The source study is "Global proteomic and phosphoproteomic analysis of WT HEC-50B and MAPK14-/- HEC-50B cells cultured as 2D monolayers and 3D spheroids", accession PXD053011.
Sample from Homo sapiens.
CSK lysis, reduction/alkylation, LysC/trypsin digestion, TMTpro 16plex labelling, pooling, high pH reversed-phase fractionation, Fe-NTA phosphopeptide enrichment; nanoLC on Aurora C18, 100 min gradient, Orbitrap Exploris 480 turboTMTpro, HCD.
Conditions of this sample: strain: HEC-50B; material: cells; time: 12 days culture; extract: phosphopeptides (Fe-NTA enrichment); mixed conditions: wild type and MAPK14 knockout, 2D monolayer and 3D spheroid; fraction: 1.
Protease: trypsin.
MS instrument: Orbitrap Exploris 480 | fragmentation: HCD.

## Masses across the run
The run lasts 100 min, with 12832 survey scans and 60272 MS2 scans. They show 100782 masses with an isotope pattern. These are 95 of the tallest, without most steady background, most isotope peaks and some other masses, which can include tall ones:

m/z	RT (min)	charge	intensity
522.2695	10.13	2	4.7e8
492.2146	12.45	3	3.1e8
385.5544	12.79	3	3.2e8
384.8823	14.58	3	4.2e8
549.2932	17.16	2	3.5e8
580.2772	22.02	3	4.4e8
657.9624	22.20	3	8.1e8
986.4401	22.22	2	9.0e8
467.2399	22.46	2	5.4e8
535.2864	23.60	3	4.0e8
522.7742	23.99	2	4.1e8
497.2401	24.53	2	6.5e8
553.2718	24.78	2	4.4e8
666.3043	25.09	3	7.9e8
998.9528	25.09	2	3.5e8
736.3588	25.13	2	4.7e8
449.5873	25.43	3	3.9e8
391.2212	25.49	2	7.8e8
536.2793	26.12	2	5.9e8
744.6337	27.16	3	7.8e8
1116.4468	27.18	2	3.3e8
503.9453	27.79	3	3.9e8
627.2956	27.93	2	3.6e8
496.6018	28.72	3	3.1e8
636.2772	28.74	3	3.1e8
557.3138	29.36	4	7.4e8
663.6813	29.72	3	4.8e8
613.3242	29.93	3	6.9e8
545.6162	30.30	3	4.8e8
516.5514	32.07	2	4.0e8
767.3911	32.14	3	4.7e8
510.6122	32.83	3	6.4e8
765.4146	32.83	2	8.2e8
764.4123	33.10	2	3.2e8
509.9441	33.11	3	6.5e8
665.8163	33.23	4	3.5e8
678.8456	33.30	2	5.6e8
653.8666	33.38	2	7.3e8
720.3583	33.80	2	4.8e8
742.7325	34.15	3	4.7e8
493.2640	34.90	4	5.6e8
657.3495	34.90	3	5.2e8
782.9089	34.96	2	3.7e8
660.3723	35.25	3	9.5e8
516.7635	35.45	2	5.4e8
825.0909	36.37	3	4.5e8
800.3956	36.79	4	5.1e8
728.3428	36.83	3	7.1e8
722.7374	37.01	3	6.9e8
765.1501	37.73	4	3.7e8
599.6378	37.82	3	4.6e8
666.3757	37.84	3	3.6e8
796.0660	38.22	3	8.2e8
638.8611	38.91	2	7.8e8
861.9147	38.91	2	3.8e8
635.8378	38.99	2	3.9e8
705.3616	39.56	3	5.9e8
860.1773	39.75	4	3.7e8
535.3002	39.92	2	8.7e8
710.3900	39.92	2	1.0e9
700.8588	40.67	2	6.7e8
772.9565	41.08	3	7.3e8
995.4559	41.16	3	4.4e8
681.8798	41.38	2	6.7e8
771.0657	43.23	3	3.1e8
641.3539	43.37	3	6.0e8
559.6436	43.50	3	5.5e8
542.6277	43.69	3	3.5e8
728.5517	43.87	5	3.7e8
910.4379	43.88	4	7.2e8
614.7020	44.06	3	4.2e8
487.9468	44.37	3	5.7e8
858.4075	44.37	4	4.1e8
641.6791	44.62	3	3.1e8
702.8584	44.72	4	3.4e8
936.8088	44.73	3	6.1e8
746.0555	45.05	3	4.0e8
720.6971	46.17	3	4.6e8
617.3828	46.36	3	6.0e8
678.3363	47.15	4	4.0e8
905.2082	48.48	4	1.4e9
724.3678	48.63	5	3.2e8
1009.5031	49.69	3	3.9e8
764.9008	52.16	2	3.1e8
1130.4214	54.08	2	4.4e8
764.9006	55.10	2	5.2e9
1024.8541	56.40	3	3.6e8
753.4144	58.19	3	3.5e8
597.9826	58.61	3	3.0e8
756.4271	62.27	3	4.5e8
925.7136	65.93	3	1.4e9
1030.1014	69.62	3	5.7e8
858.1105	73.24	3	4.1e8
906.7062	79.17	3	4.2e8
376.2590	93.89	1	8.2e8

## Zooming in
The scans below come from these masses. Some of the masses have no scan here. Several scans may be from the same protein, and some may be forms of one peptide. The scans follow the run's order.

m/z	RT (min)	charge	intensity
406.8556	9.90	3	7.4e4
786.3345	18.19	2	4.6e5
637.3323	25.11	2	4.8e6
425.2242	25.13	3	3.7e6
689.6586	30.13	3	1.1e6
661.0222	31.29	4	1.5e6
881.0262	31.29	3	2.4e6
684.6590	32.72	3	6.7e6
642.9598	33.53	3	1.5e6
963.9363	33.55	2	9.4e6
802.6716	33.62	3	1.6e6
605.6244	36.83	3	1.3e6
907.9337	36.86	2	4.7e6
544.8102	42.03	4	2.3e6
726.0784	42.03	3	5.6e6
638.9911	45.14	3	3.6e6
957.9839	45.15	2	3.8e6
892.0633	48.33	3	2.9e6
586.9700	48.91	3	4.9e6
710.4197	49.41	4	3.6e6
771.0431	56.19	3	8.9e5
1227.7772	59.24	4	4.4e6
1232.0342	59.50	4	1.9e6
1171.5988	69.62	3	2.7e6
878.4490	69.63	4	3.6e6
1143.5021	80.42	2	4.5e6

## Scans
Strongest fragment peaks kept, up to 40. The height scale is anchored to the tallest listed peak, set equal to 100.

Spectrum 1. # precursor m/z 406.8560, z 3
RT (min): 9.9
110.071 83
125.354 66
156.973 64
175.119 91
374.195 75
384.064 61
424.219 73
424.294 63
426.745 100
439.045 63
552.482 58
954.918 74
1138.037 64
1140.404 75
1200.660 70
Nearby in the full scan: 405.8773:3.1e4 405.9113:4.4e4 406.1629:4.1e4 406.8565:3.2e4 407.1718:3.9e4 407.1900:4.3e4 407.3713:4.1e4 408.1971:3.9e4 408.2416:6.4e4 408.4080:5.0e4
Peaks accounted for: no ion series assigned
Peptide call: no confident match

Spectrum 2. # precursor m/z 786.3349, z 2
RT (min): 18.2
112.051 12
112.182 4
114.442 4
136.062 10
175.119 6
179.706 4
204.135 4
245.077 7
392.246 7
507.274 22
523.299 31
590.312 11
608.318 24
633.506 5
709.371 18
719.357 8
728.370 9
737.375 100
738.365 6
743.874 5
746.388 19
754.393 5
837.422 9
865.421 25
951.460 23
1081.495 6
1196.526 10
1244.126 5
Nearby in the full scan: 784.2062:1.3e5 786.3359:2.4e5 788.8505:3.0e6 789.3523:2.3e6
Peaks accounted for: 392.246 (b1 +(tmtpro)-S) | 507.274 (b2 +D) | 608.318 (b3 +T) | 737.375 (b4 +E) | 865.421 (b5 +Q) | 1081.495 (b7 +SE) | 1196.526 (b8 +D) | 245.077 (y2-NH3) | 590.312 (b3-H2O) | 719.357 (b4-H2O) | 709.371 (a4) | 837.422 (a5)
Peptide call: (tmtpro)-SDTEQSEDNNE (99%)
Protein: Ankyrin-2 (ANK2, Q01484)

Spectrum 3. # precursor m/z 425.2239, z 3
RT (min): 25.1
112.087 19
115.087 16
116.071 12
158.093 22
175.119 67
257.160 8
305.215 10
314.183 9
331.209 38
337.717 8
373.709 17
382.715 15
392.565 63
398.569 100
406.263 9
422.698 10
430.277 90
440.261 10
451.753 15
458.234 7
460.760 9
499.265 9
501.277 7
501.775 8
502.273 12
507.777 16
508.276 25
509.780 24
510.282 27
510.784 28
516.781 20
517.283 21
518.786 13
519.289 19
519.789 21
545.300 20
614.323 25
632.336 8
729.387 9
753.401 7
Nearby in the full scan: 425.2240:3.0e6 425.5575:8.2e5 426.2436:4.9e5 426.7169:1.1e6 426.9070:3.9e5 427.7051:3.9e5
Peaks accounted for: 175.119 (y1 +R) | 331.209 (y3 +GV) | 430.277 (y4 +V) | 545.300 (y5 +D) | 406.263 (b1 +(tmtpro)-T) | 422.698 (b4 2+ +RS(ph)D) | 158.093 (y1-NH3) | 257.160 (y2-NH3) | 314.183 (y3-NH3) | 614.323 (y6-H3PO4) | 373.709 (b4-H3PO4 2+) | 451.753 (b6-H3PO4 2+) | 392.565 (precursor-H3PO4 3+) | 112.087 (immonium R-NH3) | 305.215 (intact tag)
Peptide call: (tmtpro)-TRS(ph)DVGVR (85%); else (tmtpro)-T(ph)RSDVGVR (15%)
The doubt is over which residue is modified.
Protein: Ras association domain-containing protein 2 (RASSF2, P50749)

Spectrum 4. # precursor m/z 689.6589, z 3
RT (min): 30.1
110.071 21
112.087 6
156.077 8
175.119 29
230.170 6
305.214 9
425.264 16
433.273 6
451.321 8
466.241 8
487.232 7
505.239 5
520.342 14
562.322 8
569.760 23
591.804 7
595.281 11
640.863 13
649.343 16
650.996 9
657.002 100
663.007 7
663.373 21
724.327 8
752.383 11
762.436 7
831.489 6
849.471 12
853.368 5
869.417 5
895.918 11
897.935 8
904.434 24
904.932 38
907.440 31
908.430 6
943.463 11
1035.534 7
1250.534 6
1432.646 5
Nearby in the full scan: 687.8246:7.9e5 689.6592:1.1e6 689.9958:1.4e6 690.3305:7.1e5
Peaks accounted for: 175.119 (y1 +R) | 425.264 (y3 +HI) | 562.322 (y4 +H) | 663.373 (y5 +T) | 762.436 (y6 +V) | 849.471 (y7 +S) | 1035.534 (y9 +GE) | 433.273 (b1 +(tmtpro)-Q) | 649.343 (b3 +TD) | 897.935 (b14-H3PO4 2+) | 657.002 (precursor-H3PO4 3+) | 110.071 (immonium H) | 112.087 (immonium R-NH3) | 305.214 (intact tag)
Peptide call: (tmtpro)-QTDTS(ph)DGESVTHHIR (55%); else (tmtpro)-QTDT(ph)SDGESVTHHIR (30%)
The doubt is over which residue is modified.
Protein: Guanine nucleotide-binding protein-like 1 (GNL1, P36915)

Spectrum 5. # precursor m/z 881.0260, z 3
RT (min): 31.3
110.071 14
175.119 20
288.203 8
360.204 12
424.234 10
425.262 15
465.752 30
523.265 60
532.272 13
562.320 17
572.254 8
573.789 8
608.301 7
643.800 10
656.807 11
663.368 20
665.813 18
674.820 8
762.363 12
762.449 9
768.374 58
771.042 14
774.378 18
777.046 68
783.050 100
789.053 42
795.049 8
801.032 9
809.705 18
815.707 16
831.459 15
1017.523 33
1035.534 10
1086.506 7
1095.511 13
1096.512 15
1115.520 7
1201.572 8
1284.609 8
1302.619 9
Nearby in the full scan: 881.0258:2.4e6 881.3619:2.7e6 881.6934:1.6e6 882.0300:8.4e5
Peaks accounted for: 175.119 (y1 +R) | 288.203 (y2 +I) | 425.262 (y3 +H) | 562.320 (y4 +H) | 663.368 (y5 +T) | 360.204 (b3 2+ +(tmtpro)-REE) | 424.234 (b4 2+ +Q) | 572.254 (b6 2+ +T(ph)D) | 831.459 (y7-H3PO4) | 1017.523 (y9-H3PO4) | 465.752 (b5-H3PO4 2+) | 523.265 (b6-H3PO4 2+) | 573.789 (b7-H3PO4 2+) | 110.071 (immonium H)
Peptide call: (tmtpro)-REEQT(ph)DTS(ph)DGES(ph)VTHHIR (90%); else (tmtpro)-REEQT(ph)DT(ph)SDGES(ph)VTHHIR (10%)
The doubt is over which residue is modified.
Protein: Guanine nucleotide-binding protein-like 1 (GNL1, P36915)

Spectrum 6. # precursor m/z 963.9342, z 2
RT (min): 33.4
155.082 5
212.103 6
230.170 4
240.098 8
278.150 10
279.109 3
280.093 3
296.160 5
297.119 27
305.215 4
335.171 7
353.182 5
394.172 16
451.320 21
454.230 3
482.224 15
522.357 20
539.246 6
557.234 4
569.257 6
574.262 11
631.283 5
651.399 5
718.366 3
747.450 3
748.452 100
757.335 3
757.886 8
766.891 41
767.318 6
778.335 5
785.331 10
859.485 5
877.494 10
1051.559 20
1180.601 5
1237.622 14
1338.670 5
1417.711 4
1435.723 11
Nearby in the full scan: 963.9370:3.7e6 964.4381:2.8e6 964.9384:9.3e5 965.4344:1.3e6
Peaks accounted for: 451.320 (y1 +K(tmtpro)) | 522.357 (y2 +A) | 651.399 (y3 +E) | 748.452 (y4 +P) | 877.494 (y5 +E) | 1051.559 (y7 +SS) | 1180.601 (y8 +E) | 1237.622 (y9 +G) | 1338.670 (y10 +T) | 1435.723 (y11 +P) | 718.366 (y11 2+) | 766.891 (y12 2+ +P) | 859.485 (y5-H2O) | 1417.711 (y11-H2O) | 757.886 (y12-H2O 2+) | 240.098 (b2-H3PO4) | 297.119 (b3-H3PO4) | 394.172 (b4-H3PO4) | 778.335 (b8-H3PO4) | 155.082 (int GP) | 278.150 (int PPT-H2O) | 296.160 (int PPT) | 353.182 (int GPPT) | 482.224 (int PPTGE) | 569.257 (int PPTGES) | 305.215 (intact tag)
Peptide call: (ac)-S(ph)QGPPTGESSEPEAK(tmtpro) (99%)
Protein: Nonsense-mediated mRNA decay factor SMG5 (SMG5, Q9UPR3)

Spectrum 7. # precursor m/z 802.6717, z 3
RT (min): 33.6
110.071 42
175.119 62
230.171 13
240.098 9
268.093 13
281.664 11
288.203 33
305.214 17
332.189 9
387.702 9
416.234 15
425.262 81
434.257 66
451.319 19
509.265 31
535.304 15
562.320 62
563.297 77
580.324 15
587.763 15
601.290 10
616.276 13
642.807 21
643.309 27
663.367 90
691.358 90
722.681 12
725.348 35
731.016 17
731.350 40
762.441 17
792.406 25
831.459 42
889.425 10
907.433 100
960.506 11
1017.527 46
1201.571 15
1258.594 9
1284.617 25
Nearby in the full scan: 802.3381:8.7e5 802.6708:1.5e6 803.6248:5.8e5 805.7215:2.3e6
Peaks accounted for: 175.119 (y1 +R) | 288.203 (y2 +I) | 425.262 (y3 +H) | 562.320 (y4 +H) | 281.664 (y4 2+) | 663.367 (y5 +T) | 332.189 (y5 2+) | 762.441 (y6 +V) | 434.257 (b1 +(tmtpro)-E) | 563.297 (b2 +E) | 691.358 (b3 +Q) | 792.406 (b4 +T) | 907.433 (b5 +D) | 831.459 (y7-H3PO4) | 416.234 (y7-H3PO4 2+) | 960.506 (y8-H3PO4) | 1017.527 (y9-H3PO4) | 509.265 (y9-H3PO4 2+) | 889.425 (b5-H2O) | 535.304 (a2) | 110.071 (immonium H) | 305.214 (intact tag)
Peptide call: (tmtpro)-EEQTDTS(ph)DGES(ph)VTHHIR isolated at M+1 (70%); else (tmtpro)-EEQTDT(ph)SDGES(ph)VTHHIR isolated at M+1 (30%)
The doubt is over which residue is modified.
Protein: Guanine nucleotide-binding protein-like 1 (GNL1, P36915)

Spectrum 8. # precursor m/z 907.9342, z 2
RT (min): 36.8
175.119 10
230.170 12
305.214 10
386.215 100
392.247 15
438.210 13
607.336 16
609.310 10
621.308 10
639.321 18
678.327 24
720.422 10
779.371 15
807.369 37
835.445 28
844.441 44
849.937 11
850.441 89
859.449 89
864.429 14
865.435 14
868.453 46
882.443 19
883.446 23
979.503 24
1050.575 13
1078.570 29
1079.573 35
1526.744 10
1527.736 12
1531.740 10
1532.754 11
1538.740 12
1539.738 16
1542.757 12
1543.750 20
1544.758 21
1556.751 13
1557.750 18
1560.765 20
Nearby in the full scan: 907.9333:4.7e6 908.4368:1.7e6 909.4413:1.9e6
Peaks accounted for: 175.119 (y1 +R) | 386.215 (y4 +PGG) | 392.247 (b1 +(tmtpro)-S) | 607.336 (b3 +SQ) | 720.422 (b4 +L) | 835.445 (b5 +D) | 979.503 (b7 +SG) | 1078.570 (b8 +V) | 639.321 (y7-H3PO4) | 882.443 (y10-H3PO4) | 1050.575 (a8) | 305.214 (intact tag) | 1079.573 (b8 isotope)
Peptide call: (tmtpro)-SSQLDSGVPSS(ph)PGGR (85%); else (tmtpro)-SSQLDSGVPS(ph)SPGGR (10%)
The doubt is over which residue is modified.
Protein: Ubiquitin carboxyl-terminal hydrolase 31 (USP31, Q70CQ4)

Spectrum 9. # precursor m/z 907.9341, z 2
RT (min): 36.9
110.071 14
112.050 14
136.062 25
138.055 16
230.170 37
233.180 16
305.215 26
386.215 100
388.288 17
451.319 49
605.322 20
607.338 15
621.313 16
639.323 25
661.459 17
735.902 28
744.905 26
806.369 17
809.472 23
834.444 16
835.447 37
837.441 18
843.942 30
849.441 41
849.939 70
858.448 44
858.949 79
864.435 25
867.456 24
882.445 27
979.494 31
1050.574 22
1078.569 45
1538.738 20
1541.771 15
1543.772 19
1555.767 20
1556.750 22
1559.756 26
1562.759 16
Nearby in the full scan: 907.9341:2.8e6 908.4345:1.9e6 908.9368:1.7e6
The same precursor as scan 8 and at about the same time. Recurring here: scan 8's b3, b5, b7, b8 and y4.
Peaks accounted for: 386.215 (y4) | 607.338 (b3 +(tmtpro)-SSQ) | 835.447 (b5 +LD) | 979.494 (b7 +SG) | 1078.569 (b8 +V) | 639.323 (y7-H3PO4) | 882.445 (y10-H3PO4) | 1050.574 (a8) | 858.949 (precursor-H3PO4 2+) | 305.215 (intact tag)
Peptide call: (tmtpro)-SSQLDSGVPSS(ph)PGGR (80%); else (tmtpro)-SSQLDSGVPS(ph)SPGGR (10%)
The doubt is over which residue is modified.
Protein: Ubiquitin carboxyl-terminal hydrolase 31 (USP31, Q70CQ4)

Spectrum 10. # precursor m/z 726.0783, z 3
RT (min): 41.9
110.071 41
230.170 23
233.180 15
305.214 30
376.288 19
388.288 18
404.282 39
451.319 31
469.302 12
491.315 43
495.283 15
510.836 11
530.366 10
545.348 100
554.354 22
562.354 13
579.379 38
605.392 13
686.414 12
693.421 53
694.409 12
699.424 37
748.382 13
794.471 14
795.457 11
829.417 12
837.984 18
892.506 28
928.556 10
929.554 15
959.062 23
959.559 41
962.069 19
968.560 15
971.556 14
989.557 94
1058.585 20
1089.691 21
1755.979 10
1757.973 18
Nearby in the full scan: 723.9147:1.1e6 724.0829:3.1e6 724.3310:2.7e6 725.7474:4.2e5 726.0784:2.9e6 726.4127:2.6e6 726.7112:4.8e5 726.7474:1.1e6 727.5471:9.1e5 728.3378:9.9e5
Peaks accounted for: 451.319 (y1 +K(tmtpro)) | 579.379 (y2 +Q) | 694.409 (y3 +D) | 795.457 (y4 +T) | 892.506 (y5 +P) | 989.557 (y6 +P) | 495.283 (y6 2+) | 404.282 (b1 +(tmtpro)-V) | 491.315 (b2 +S) | 510.836 (b4 2+ +PK(tmtpro)) | 562.354 (y2-NH3) | 971.556 (y6-H2O) | 1058.585 (y7-H3PO4) | 794.471 (y9-H3PO4 2+) | 837.984 (y10-H3PO4 2+) | 1089.691 (b5-H3PO4) | 545.348 (b5-H3PO4 2+) | 376.288 (a1) | 693.421 (precursor-H3PO4 3+) | 530.366 (int PK(tmtpro)) | 305.214 (intact tag)
Peptide call: (tmtpro)-VSPK(tmtpro)S(ph)PPTDQK(tmtpro) (99%)
Protein: Uncharacterized protein KIAA1671 (KIAA1671, Q9BY89)

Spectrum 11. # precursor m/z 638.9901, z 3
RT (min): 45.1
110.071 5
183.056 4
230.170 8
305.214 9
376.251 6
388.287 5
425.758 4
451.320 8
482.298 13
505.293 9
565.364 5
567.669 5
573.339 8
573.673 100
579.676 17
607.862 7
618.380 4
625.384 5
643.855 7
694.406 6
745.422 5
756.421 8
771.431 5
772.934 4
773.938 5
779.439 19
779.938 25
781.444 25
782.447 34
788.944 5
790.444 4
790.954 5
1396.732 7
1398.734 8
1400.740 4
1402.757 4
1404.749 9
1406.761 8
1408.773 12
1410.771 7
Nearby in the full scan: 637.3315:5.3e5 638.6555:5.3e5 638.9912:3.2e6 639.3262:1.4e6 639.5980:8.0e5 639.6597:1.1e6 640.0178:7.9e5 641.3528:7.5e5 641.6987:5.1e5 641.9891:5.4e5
Peaks accounted for: 451.320 (y1 +K(tmtpro)) | 565.364 (y2 +N) | 694.406 (y3 +E) | 425.758 (y4 2+ +R) | 482.298 (y5 2+ +I) | 376.251 (b1 +(tmtpro)-A) | 505.293 (b2 +E) | 618.380 (b3 +I) | 305.214 (intact tag)
Peptide call: (tmtpro)-AEIS(ph)S(ph)IRENK(tmtpro) (90%)
Protein: Ankycorbin (RAI14, Q9P0K7)

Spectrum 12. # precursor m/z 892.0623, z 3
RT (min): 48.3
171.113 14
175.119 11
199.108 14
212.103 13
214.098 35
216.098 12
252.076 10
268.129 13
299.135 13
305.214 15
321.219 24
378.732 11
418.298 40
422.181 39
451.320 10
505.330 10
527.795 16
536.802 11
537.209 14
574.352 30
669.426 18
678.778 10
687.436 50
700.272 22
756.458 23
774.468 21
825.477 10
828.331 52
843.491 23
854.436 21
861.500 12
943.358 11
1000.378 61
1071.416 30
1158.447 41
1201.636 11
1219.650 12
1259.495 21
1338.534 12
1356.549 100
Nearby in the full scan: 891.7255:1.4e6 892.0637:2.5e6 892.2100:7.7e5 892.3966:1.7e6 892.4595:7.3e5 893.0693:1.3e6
Peaks accounted for: 175.119 (y1 +R) | 422.181 (y3 +C(cam)S) | 537.209 (y4 +D) | 700.272 (y5 +Y) | 828.331 (y6 +Q) | 943.358 (y7 +D) | 1000.378 (y8 +G) | 1071.416 (y9 +A) | 1158.447 (y10 +S) | 1259.495 (y11 +T) | 1356.549 (y12 +P) | 678.778 (y12 2+) | 418.298 (b1 +(tmtpro)-L) | 505.330 (b2 +S) | 1338.534 (y12-H2O) | 574.352 (b3-H3PO4) | 687.436 (b4-H3PO4) | 774.468 (b5-H3PO4) | 854.436 (b5-H2O) | 861.500 (b6-H3PO4) | 1219.650 (b9-H3PO4) | 171.113 (int PT-CO) | 199.108 (int PT) | 216.098 (int SQ) | 305.214 (intact tag)
Peptide call: (tmtpro)-LSS(ph)LSSQTEPTSAGDQYDC(cam)SR isolated at M+1 (95%)
Protein: Uncharacterized protein KIAA1671 (KIAA1671, Q9BY89)

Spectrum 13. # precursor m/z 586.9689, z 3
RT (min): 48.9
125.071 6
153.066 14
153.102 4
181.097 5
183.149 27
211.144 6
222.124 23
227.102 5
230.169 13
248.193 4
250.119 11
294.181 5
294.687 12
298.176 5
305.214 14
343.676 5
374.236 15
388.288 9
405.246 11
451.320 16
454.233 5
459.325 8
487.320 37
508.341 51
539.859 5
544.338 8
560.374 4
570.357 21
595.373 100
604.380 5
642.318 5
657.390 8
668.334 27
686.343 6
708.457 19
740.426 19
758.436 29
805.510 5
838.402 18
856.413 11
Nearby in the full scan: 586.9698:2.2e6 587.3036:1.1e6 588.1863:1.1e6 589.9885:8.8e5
Peaks accounted for: 451.320 (y1 +K(tmtpro)) | 508.341 (y2 +G) | 595.373 (y3 +S) | 708.457 (y4 +L) | 805.510 (y5 +P) | 686.343 (b3 +(tmtpro)-S(ph)IT) | 487.320 (b2-H3PO4) | 668.334 (b3-H2O) | 856.413 (b5-H3PO4) | 183.149 (int PL-CO) | 211.144 (int PL) | 298.176 (int PLS) | 305.214 (intact tag)
Peptide call: (tmtpro)-S(ph)ITST(ph)PLSGK(tmtpro) (65%); else (tmtpro)-S(ph)ITS(ph)TPLSGK(tmtpro) (30%)
The doubt is over which residue is modified.
Protein: Ankycorbin (RAI14, Q9P0K7)

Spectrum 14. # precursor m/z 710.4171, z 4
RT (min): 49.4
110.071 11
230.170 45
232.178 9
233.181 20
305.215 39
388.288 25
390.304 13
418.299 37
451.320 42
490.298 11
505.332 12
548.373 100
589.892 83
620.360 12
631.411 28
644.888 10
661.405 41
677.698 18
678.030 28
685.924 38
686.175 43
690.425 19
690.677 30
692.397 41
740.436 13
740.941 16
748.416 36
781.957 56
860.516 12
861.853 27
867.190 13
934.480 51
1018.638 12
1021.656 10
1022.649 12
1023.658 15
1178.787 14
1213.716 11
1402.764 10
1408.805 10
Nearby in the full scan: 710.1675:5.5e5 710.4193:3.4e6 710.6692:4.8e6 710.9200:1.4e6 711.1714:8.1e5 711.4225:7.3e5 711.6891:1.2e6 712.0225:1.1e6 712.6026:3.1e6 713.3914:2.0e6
Peaks accounted for: 451.320 (y1 +K(tmtpro)) | 548.373 (y2 +P) | 589.892 (y5 2+ +PTK(tmtpro)) | 418.299 (b1 +(tmtpro)-I) | 505.332 (b2 +S) | 748.416 (b4 +QD) | 934.480 (b6 +AD) | 740.436 (b8 2+ +LK(tmtpro)) | 631.411 (y6-H3PO4 2+) | 781.957 (b9-H3PO4 2+) | 390.304 (a1) | 685.924 (precursor-H3PO4 4+) | 305.215 (intact tag) | 686.175 (precursor-H3PO4 4+ isotope) | 740.941 (b8 2+ isotope)
Peptide call: (tmtpro)-ISQDADLK(tmtpro)T(ph)PTK(tmtpro)PK(tmtpro) (99%)
Protein: Ankycorbin (RAI14, Q9P0K7)

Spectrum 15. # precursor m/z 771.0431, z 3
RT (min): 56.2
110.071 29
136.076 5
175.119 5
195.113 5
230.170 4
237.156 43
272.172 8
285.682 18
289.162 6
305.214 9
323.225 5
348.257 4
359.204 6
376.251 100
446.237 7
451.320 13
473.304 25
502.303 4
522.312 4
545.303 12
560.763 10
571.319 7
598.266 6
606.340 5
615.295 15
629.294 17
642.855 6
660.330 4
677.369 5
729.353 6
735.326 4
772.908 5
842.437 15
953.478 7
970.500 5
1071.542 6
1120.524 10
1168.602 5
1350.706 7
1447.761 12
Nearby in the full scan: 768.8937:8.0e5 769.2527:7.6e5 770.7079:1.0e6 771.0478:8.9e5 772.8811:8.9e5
Peaks accounted for: 175.119 (y1 +R) | 272.172 (y2 +P) | 359.204 (y3 +S) | 446.237 (y4 +S) | 545.303 (y5 +V) | 660.330 (y6 +D) | 376.251 (b1 +(tmtpro)-A) | 473.304 (b2 +P) | 729.353 (y7-H3PO4) | 842.437 (y8-H3PO4) | 970.500 (y9-H3PO4) | 1071.542 (y10-H3PO4) | 1168.602 (y11-H3PO4) | 348.257 (a1) | 195.113 (int PP) | 502.303 (int PPPPI) | 305.214 (intact tag)
Peptide call: (tmtpro)-APPPPIS(ph)PTQLS(ph)DVSSPR isolated at M+1 (99%)
Protein: Ankycorbin (RAI14, Q9P0K7)

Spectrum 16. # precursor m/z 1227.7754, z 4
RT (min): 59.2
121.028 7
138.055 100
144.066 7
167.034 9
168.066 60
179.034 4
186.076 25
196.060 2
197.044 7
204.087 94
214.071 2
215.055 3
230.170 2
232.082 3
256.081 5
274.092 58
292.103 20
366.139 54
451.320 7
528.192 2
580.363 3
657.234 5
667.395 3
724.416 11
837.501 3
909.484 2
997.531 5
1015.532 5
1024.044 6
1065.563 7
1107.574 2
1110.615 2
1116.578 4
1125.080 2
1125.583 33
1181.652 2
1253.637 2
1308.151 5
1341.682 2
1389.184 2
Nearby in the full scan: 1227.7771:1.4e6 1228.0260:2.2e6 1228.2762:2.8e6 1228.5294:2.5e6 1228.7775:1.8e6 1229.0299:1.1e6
Peaks accounted for: 451.320 (y1 +K(tmtpro)) | 580.363 (y2 +E) | 667.395 (y3 +S) | 724.416 (y4 +G) | 837.501 (y5 +I) | 997.531 (y6 +C(cam)) | 1110.615 (y7 +L) | 1181.652 (y8 +A) | 1341.682 (y9 +C(cam)) | 138.055 (ox HexNAc fragment) | 144.066 (ox HexNAc fragment) | 168.066 (ox HexNAc-2H2O) | 186.076 (ox HexNAc-H2O) | 204.087 (ox HexNAc) | 274.092 (ox NeuAc-H2O) | 292.103 (ox NeuAc) | 366.139 (ox HexHexNAc) | 528.192 (ox Hex2HexNAc) | 657.234 (ox HexHexNAcNeuAc) | 1024.044 (Y0 2+) | 1125.583 (Y1 2+) | 1308.151 (Y3 2+) | 1389.184 (Y4 2+)
Peptide call: (tmtpro)-N(HexNAc5Hex6NeuAc3)SSLC(cam)ALC(cam)IGSEK(tmtpro) (90%)
Protein: Serotransferrin (TF, Q29443, Bos taurus), a common contaminant

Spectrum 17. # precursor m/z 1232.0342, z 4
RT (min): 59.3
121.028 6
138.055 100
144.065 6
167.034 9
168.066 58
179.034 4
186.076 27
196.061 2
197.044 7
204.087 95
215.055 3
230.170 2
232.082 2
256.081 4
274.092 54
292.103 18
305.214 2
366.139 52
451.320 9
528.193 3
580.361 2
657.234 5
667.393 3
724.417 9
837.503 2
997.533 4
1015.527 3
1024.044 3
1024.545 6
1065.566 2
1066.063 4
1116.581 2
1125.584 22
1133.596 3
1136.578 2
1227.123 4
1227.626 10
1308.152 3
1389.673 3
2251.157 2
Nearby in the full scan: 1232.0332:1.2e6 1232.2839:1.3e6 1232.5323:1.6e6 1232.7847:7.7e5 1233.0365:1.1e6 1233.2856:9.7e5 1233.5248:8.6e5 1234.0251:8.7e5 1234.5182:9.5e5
Peaks accounted for: 451.320 (y1 +K(tmtpro)) | 580.361 (y2 +E) | 667.393 (y3 +S) | 724.417 (y4 +G) | 837.503 (y5 +I) | 997.533 (y6 +C(cam)) | 138.055 (ox HexNAc fragment) | 144.065 (ox HexNAc fragment) | 168.066 (ox HexNAc-2H2O) | 186.076 (ox HexNAc-H2O) | 204.087 (ox HexNAc) | 274.092 (ox NeuAc-H2O) | 292.103 (ox NeuAc) | 366.139 (ox HexHexNAc) | 528.193 (ox Hex2HexNAc) | 657.234 (ox HexHexNAcNeuAc) | 1024.044 (Y0 2+) | 1125.584 (Y1 2+) | 1227.123 (Y2 2+) | 1308.152 (Y3 2+) | 305.214 (intact tag) | 1024.545 (Y0 2+ isotope) | 1227.626 (Y2 2+ isotope)
Peptide call: (tmtpro)-NSSLC(cam)ALC(cam)IGSEK(tmtpro) carrying about 2878 Da of N-glycan of unsettled composition (90%)
Protein: Serotransferrin (TF, Q29443, Bos taurus), a common contaminant

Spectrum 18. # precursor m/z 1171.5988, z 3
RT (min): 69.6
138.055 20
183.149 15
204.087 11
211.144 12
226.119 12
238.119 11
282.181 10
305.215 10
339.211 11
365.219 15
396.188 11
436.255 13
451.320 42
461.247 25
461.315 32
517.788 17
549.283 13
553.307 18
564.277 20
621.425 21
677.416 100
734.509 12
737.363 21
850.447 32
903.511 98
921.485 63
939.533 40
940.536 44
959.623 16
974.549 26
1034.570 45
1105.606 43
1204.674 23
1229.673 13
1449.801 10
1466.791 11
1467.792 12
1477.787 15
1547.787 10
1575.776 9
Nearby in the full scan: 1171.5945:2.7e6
Peaks accounted for: 451.320 (y1 +K(tmtpro)) | 677.416 (y3 +PE) | 339.211 (y3 2+) | 903.511 (y5 +PE) | 974.549 (y6 +A) | 1229.673 (y9 +PSA) | 549.283 (b2 +(tmtpro)-ED) | 737.363 (b4 +ST) | 850.447 (b5 +L) | 921.485 (b6 +A) | 1034.570 (b7 +L) | 1105.606 (b8 +A) | 1204.674 (b9 +V) | 1466.791 (y12-H3PO4) | 183.149 (int PL-CO) | 211.144 (int PL) | 282.181 (int PLA) | 305.215 (intact tag) | 1467.792 (y12-H3PO4 isotope)
Peptide call: (tmtpro)-EDSTLALAVGSESPLATPAS(ph)PSAAPEPEK(tmtpro) isolated at M+2 (75%); else (tmtpro)-EDSTLALAVGSESPLAT(ph)PASPSAAPEPEK(tmtpro) isolated at M+2 (10%); else (tmtpro)-EDSTLALAVGSES(ph)PLATPASPSAAPEPEK(tmtpro) isolated at M+2 (10%)
The doubt is over which residue is modified.
Protein: Uncharacterized protein KIAA1671 (KIAA1671, Q9BY89)

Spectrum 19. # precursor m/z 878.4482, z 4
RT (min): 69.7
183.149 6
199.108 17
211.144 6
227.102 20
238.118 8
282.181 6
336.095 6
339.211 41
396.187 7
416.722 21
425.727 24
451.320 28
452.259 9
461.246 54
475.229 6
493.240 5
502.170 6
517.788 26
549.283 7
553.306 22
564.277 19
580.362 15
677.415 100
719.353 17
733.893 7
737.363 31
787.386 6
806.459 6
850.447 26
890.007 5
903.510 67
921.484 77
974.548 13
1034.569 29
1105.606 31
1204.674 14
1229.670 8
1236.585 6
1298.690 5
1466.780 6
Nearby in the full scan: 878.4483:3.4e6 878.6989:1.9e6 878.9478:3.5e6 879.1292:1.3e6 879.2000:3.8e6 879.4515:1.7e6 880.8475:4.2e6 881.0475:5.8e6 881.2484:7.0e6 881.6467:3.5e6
Peaks accounted for: 451.320 (y1 +K(tmtpro)) | 580.362 (y2 +E) | 677.415 (y3 +P) | 339.211 (y3 2+) | 806.459 (y4 +E) | 903.510 (y5 +P) | 452.259 (y5 2+) | 974.548 (y6 +A) | 1229.670 (y9 +PSA) | 549.283 (b2 +(tmtpro)-ED) | 737.363 (b4 +ST) | 850.447 (b5 +L) | 921.484 (b6 +A) | 1034.569 (b7 +L) | 1105.606 (b8 +A) | 1204.674 (b9 +V) | 1298.690 (y10-H3PO4) | 1466.780 (y12-H3PO4) | 733.893 (y12-H3PO4 2+) | 719.353 (b4-H2O) | 183.149 (int PL-CO) | 199.108 (int TP) | 211.144 (int PL) | 227.102 (int PE) | 282.181 (int PLA) | 336.095 (int PAS(ph))
Peptide call: (tmtpro)-EDSTLALAVGSESPLATPAS(ph)PSAAPEPEK(tmtpro) (95%)
Protein: Uncharacterized protein KIAA1671 (KIAA1671, Q9BY89)

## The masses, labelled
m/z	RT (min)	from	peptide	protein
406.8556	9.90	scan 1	no label	-
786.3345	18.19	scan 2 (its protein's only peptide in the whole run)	(tmtpro)-SDTEQSEDNNE	ANK2 (rests on one peptide)
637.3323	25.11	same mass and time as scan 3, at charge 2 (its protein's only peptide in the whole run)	(tmtpro)-TRS(ph)DVGVR (site uncertain)	RASSF2 (rests on one peptide)
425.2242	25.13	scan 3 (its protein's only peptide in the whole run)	(tmtpro)-TRS(ph)DVGVR (site uncertain)	RASSF2 (rests on one peptide)
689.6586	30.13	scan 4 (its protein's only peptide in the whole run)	(tmtpro)-QTDTS(ph)DGESVTHHIR (site uncertain)	GNL1 (rests on one peptide)
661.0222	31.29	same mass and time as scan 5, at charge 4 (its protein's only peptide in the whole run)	(tmtpro)-REEQT(ph)DTS(ph)DGES(ph)VTHHIR (site uncertain)	GNL1 (rests on one peptide)
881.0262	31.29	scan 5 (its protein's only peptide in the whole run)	(tmtpro)-REEQT(ph)DTS(ph)DGES(ph)VTHHIR (site uncertain)	GNL1 (rests on one peptide)
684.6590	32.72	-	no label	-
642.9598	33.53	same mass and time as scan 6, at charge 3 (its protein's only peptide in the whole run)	(ac)-S(ph)QGPPTGESSEPEAK(tmtpro)	SMG5 (rests on one peptide)
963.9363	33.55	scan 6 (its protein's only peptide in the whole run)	(ac)-S(ph)QGPPTGESSEPEAK(tmtpro)	SMG5 (rests on one peptide)
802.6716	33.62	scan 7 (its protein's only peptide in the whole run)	(tmtpro)-EEQTDTS(ph)DGES(ph)VTHHIR isolated at M+1 (site uncertain)	GNL1 (rests on one peptide)
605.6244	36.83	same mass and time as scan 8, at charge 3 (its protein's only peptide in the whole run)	(tmtpro)-SSQLDSGVPSS(ph)PGGR (site uncertain)	USP31 (rests on one peptide)
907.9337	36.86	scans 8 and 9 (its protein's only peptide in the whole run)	(tmtpro)-SSQLDSGVPSS(ph)PGGR (site uncertain)	USP31 (rests on one peptide)
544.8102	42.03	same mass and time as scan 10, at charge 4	(tmtpro)-VSPK(tmtpro)S(ph)PPTDQK(tmtpro)	KIAA1671
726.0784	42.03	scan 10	(tmtpro)-VSPK(tmtpro)S(ph)PPTDQK(tmtpro)	KIAA1671
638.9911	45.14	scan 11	(tmtpro)-AEIS(ph)S(ph)IRENK(tmtpro)	RAI14
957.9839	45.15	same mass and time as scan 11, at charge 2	(tmtpro)-AEIS(ph)S(ph)IRENK(tmtpro)	RAI14
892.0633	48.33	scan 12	(tmtpro)-LSS(ph)LSSQTEPTSAGDQYDC(cam)SR isolated at M+1	KIAA1671
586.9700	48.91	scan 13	(tmtpro)-S(ph)ITST(ph)PLSGK(tmtpro) (site uncertain)	RAI14
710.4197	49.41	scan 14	(tmtpro)-ISQDADLK(tmtpro)T(ph)PTK(tmtpro)PK(tmtpro)	RAI14
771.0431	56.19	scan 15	(tmtpro)-APPPPIS(ph)PTQLS(ph)DVSSPR isolated at M+1	RAI14
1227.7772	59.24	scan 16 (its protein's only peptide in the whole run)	(tmtpro)-N(HexNAc5Hex6NeuAc3)SSLC(cam)ALC(cam)IGSEK(tmtpro)	TF of Bos taurus, a contaminant (rests on one peptide)
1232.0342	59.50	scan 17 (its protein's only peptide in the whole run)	(tmtpro)-NSSLC(cam)ALC(cam)IGSEK(tmtpro) carrying about 2878 Da of N-glycan of unsettled composition	TF of Bos taurus, a contaminant (rests on one peptide)
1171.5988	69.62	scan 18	(tmtpro)-EDSTLALAVGSESPLATPAS(ph)PSAAPEPEK(tmtpro) isolated at M+2 (site uncertain)	KIAA1671
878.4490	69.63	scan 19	(tmtpro)-EDSTLALAVGSESPLATPAS(ph)PSAAPEPEK(tmtpro)	KIAA1671
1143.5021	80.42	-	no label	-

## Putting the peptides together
- Scans 4, 5 and 7: 3 peptides of Guanine nucleotide-binding protein-like 1 (GNL1, P36915). These scans cover residues 44-61 of its 607 residues.
- Scans 10, 12, 18 and 19: 3 peptides of Uncharacterized protein KIAA1671 (KIAA1671, Q9BY89). These scans cover residues 446-474, 1362-1372 and 1572-1592 of its 1806 residues.
- Scans 11, 13, 14 and 15: 4 peptides of Ankycorbin (RAI14, Q9P0K7). These scans cover residues 241-254, 275-302 and 314-323 of its 980 residues.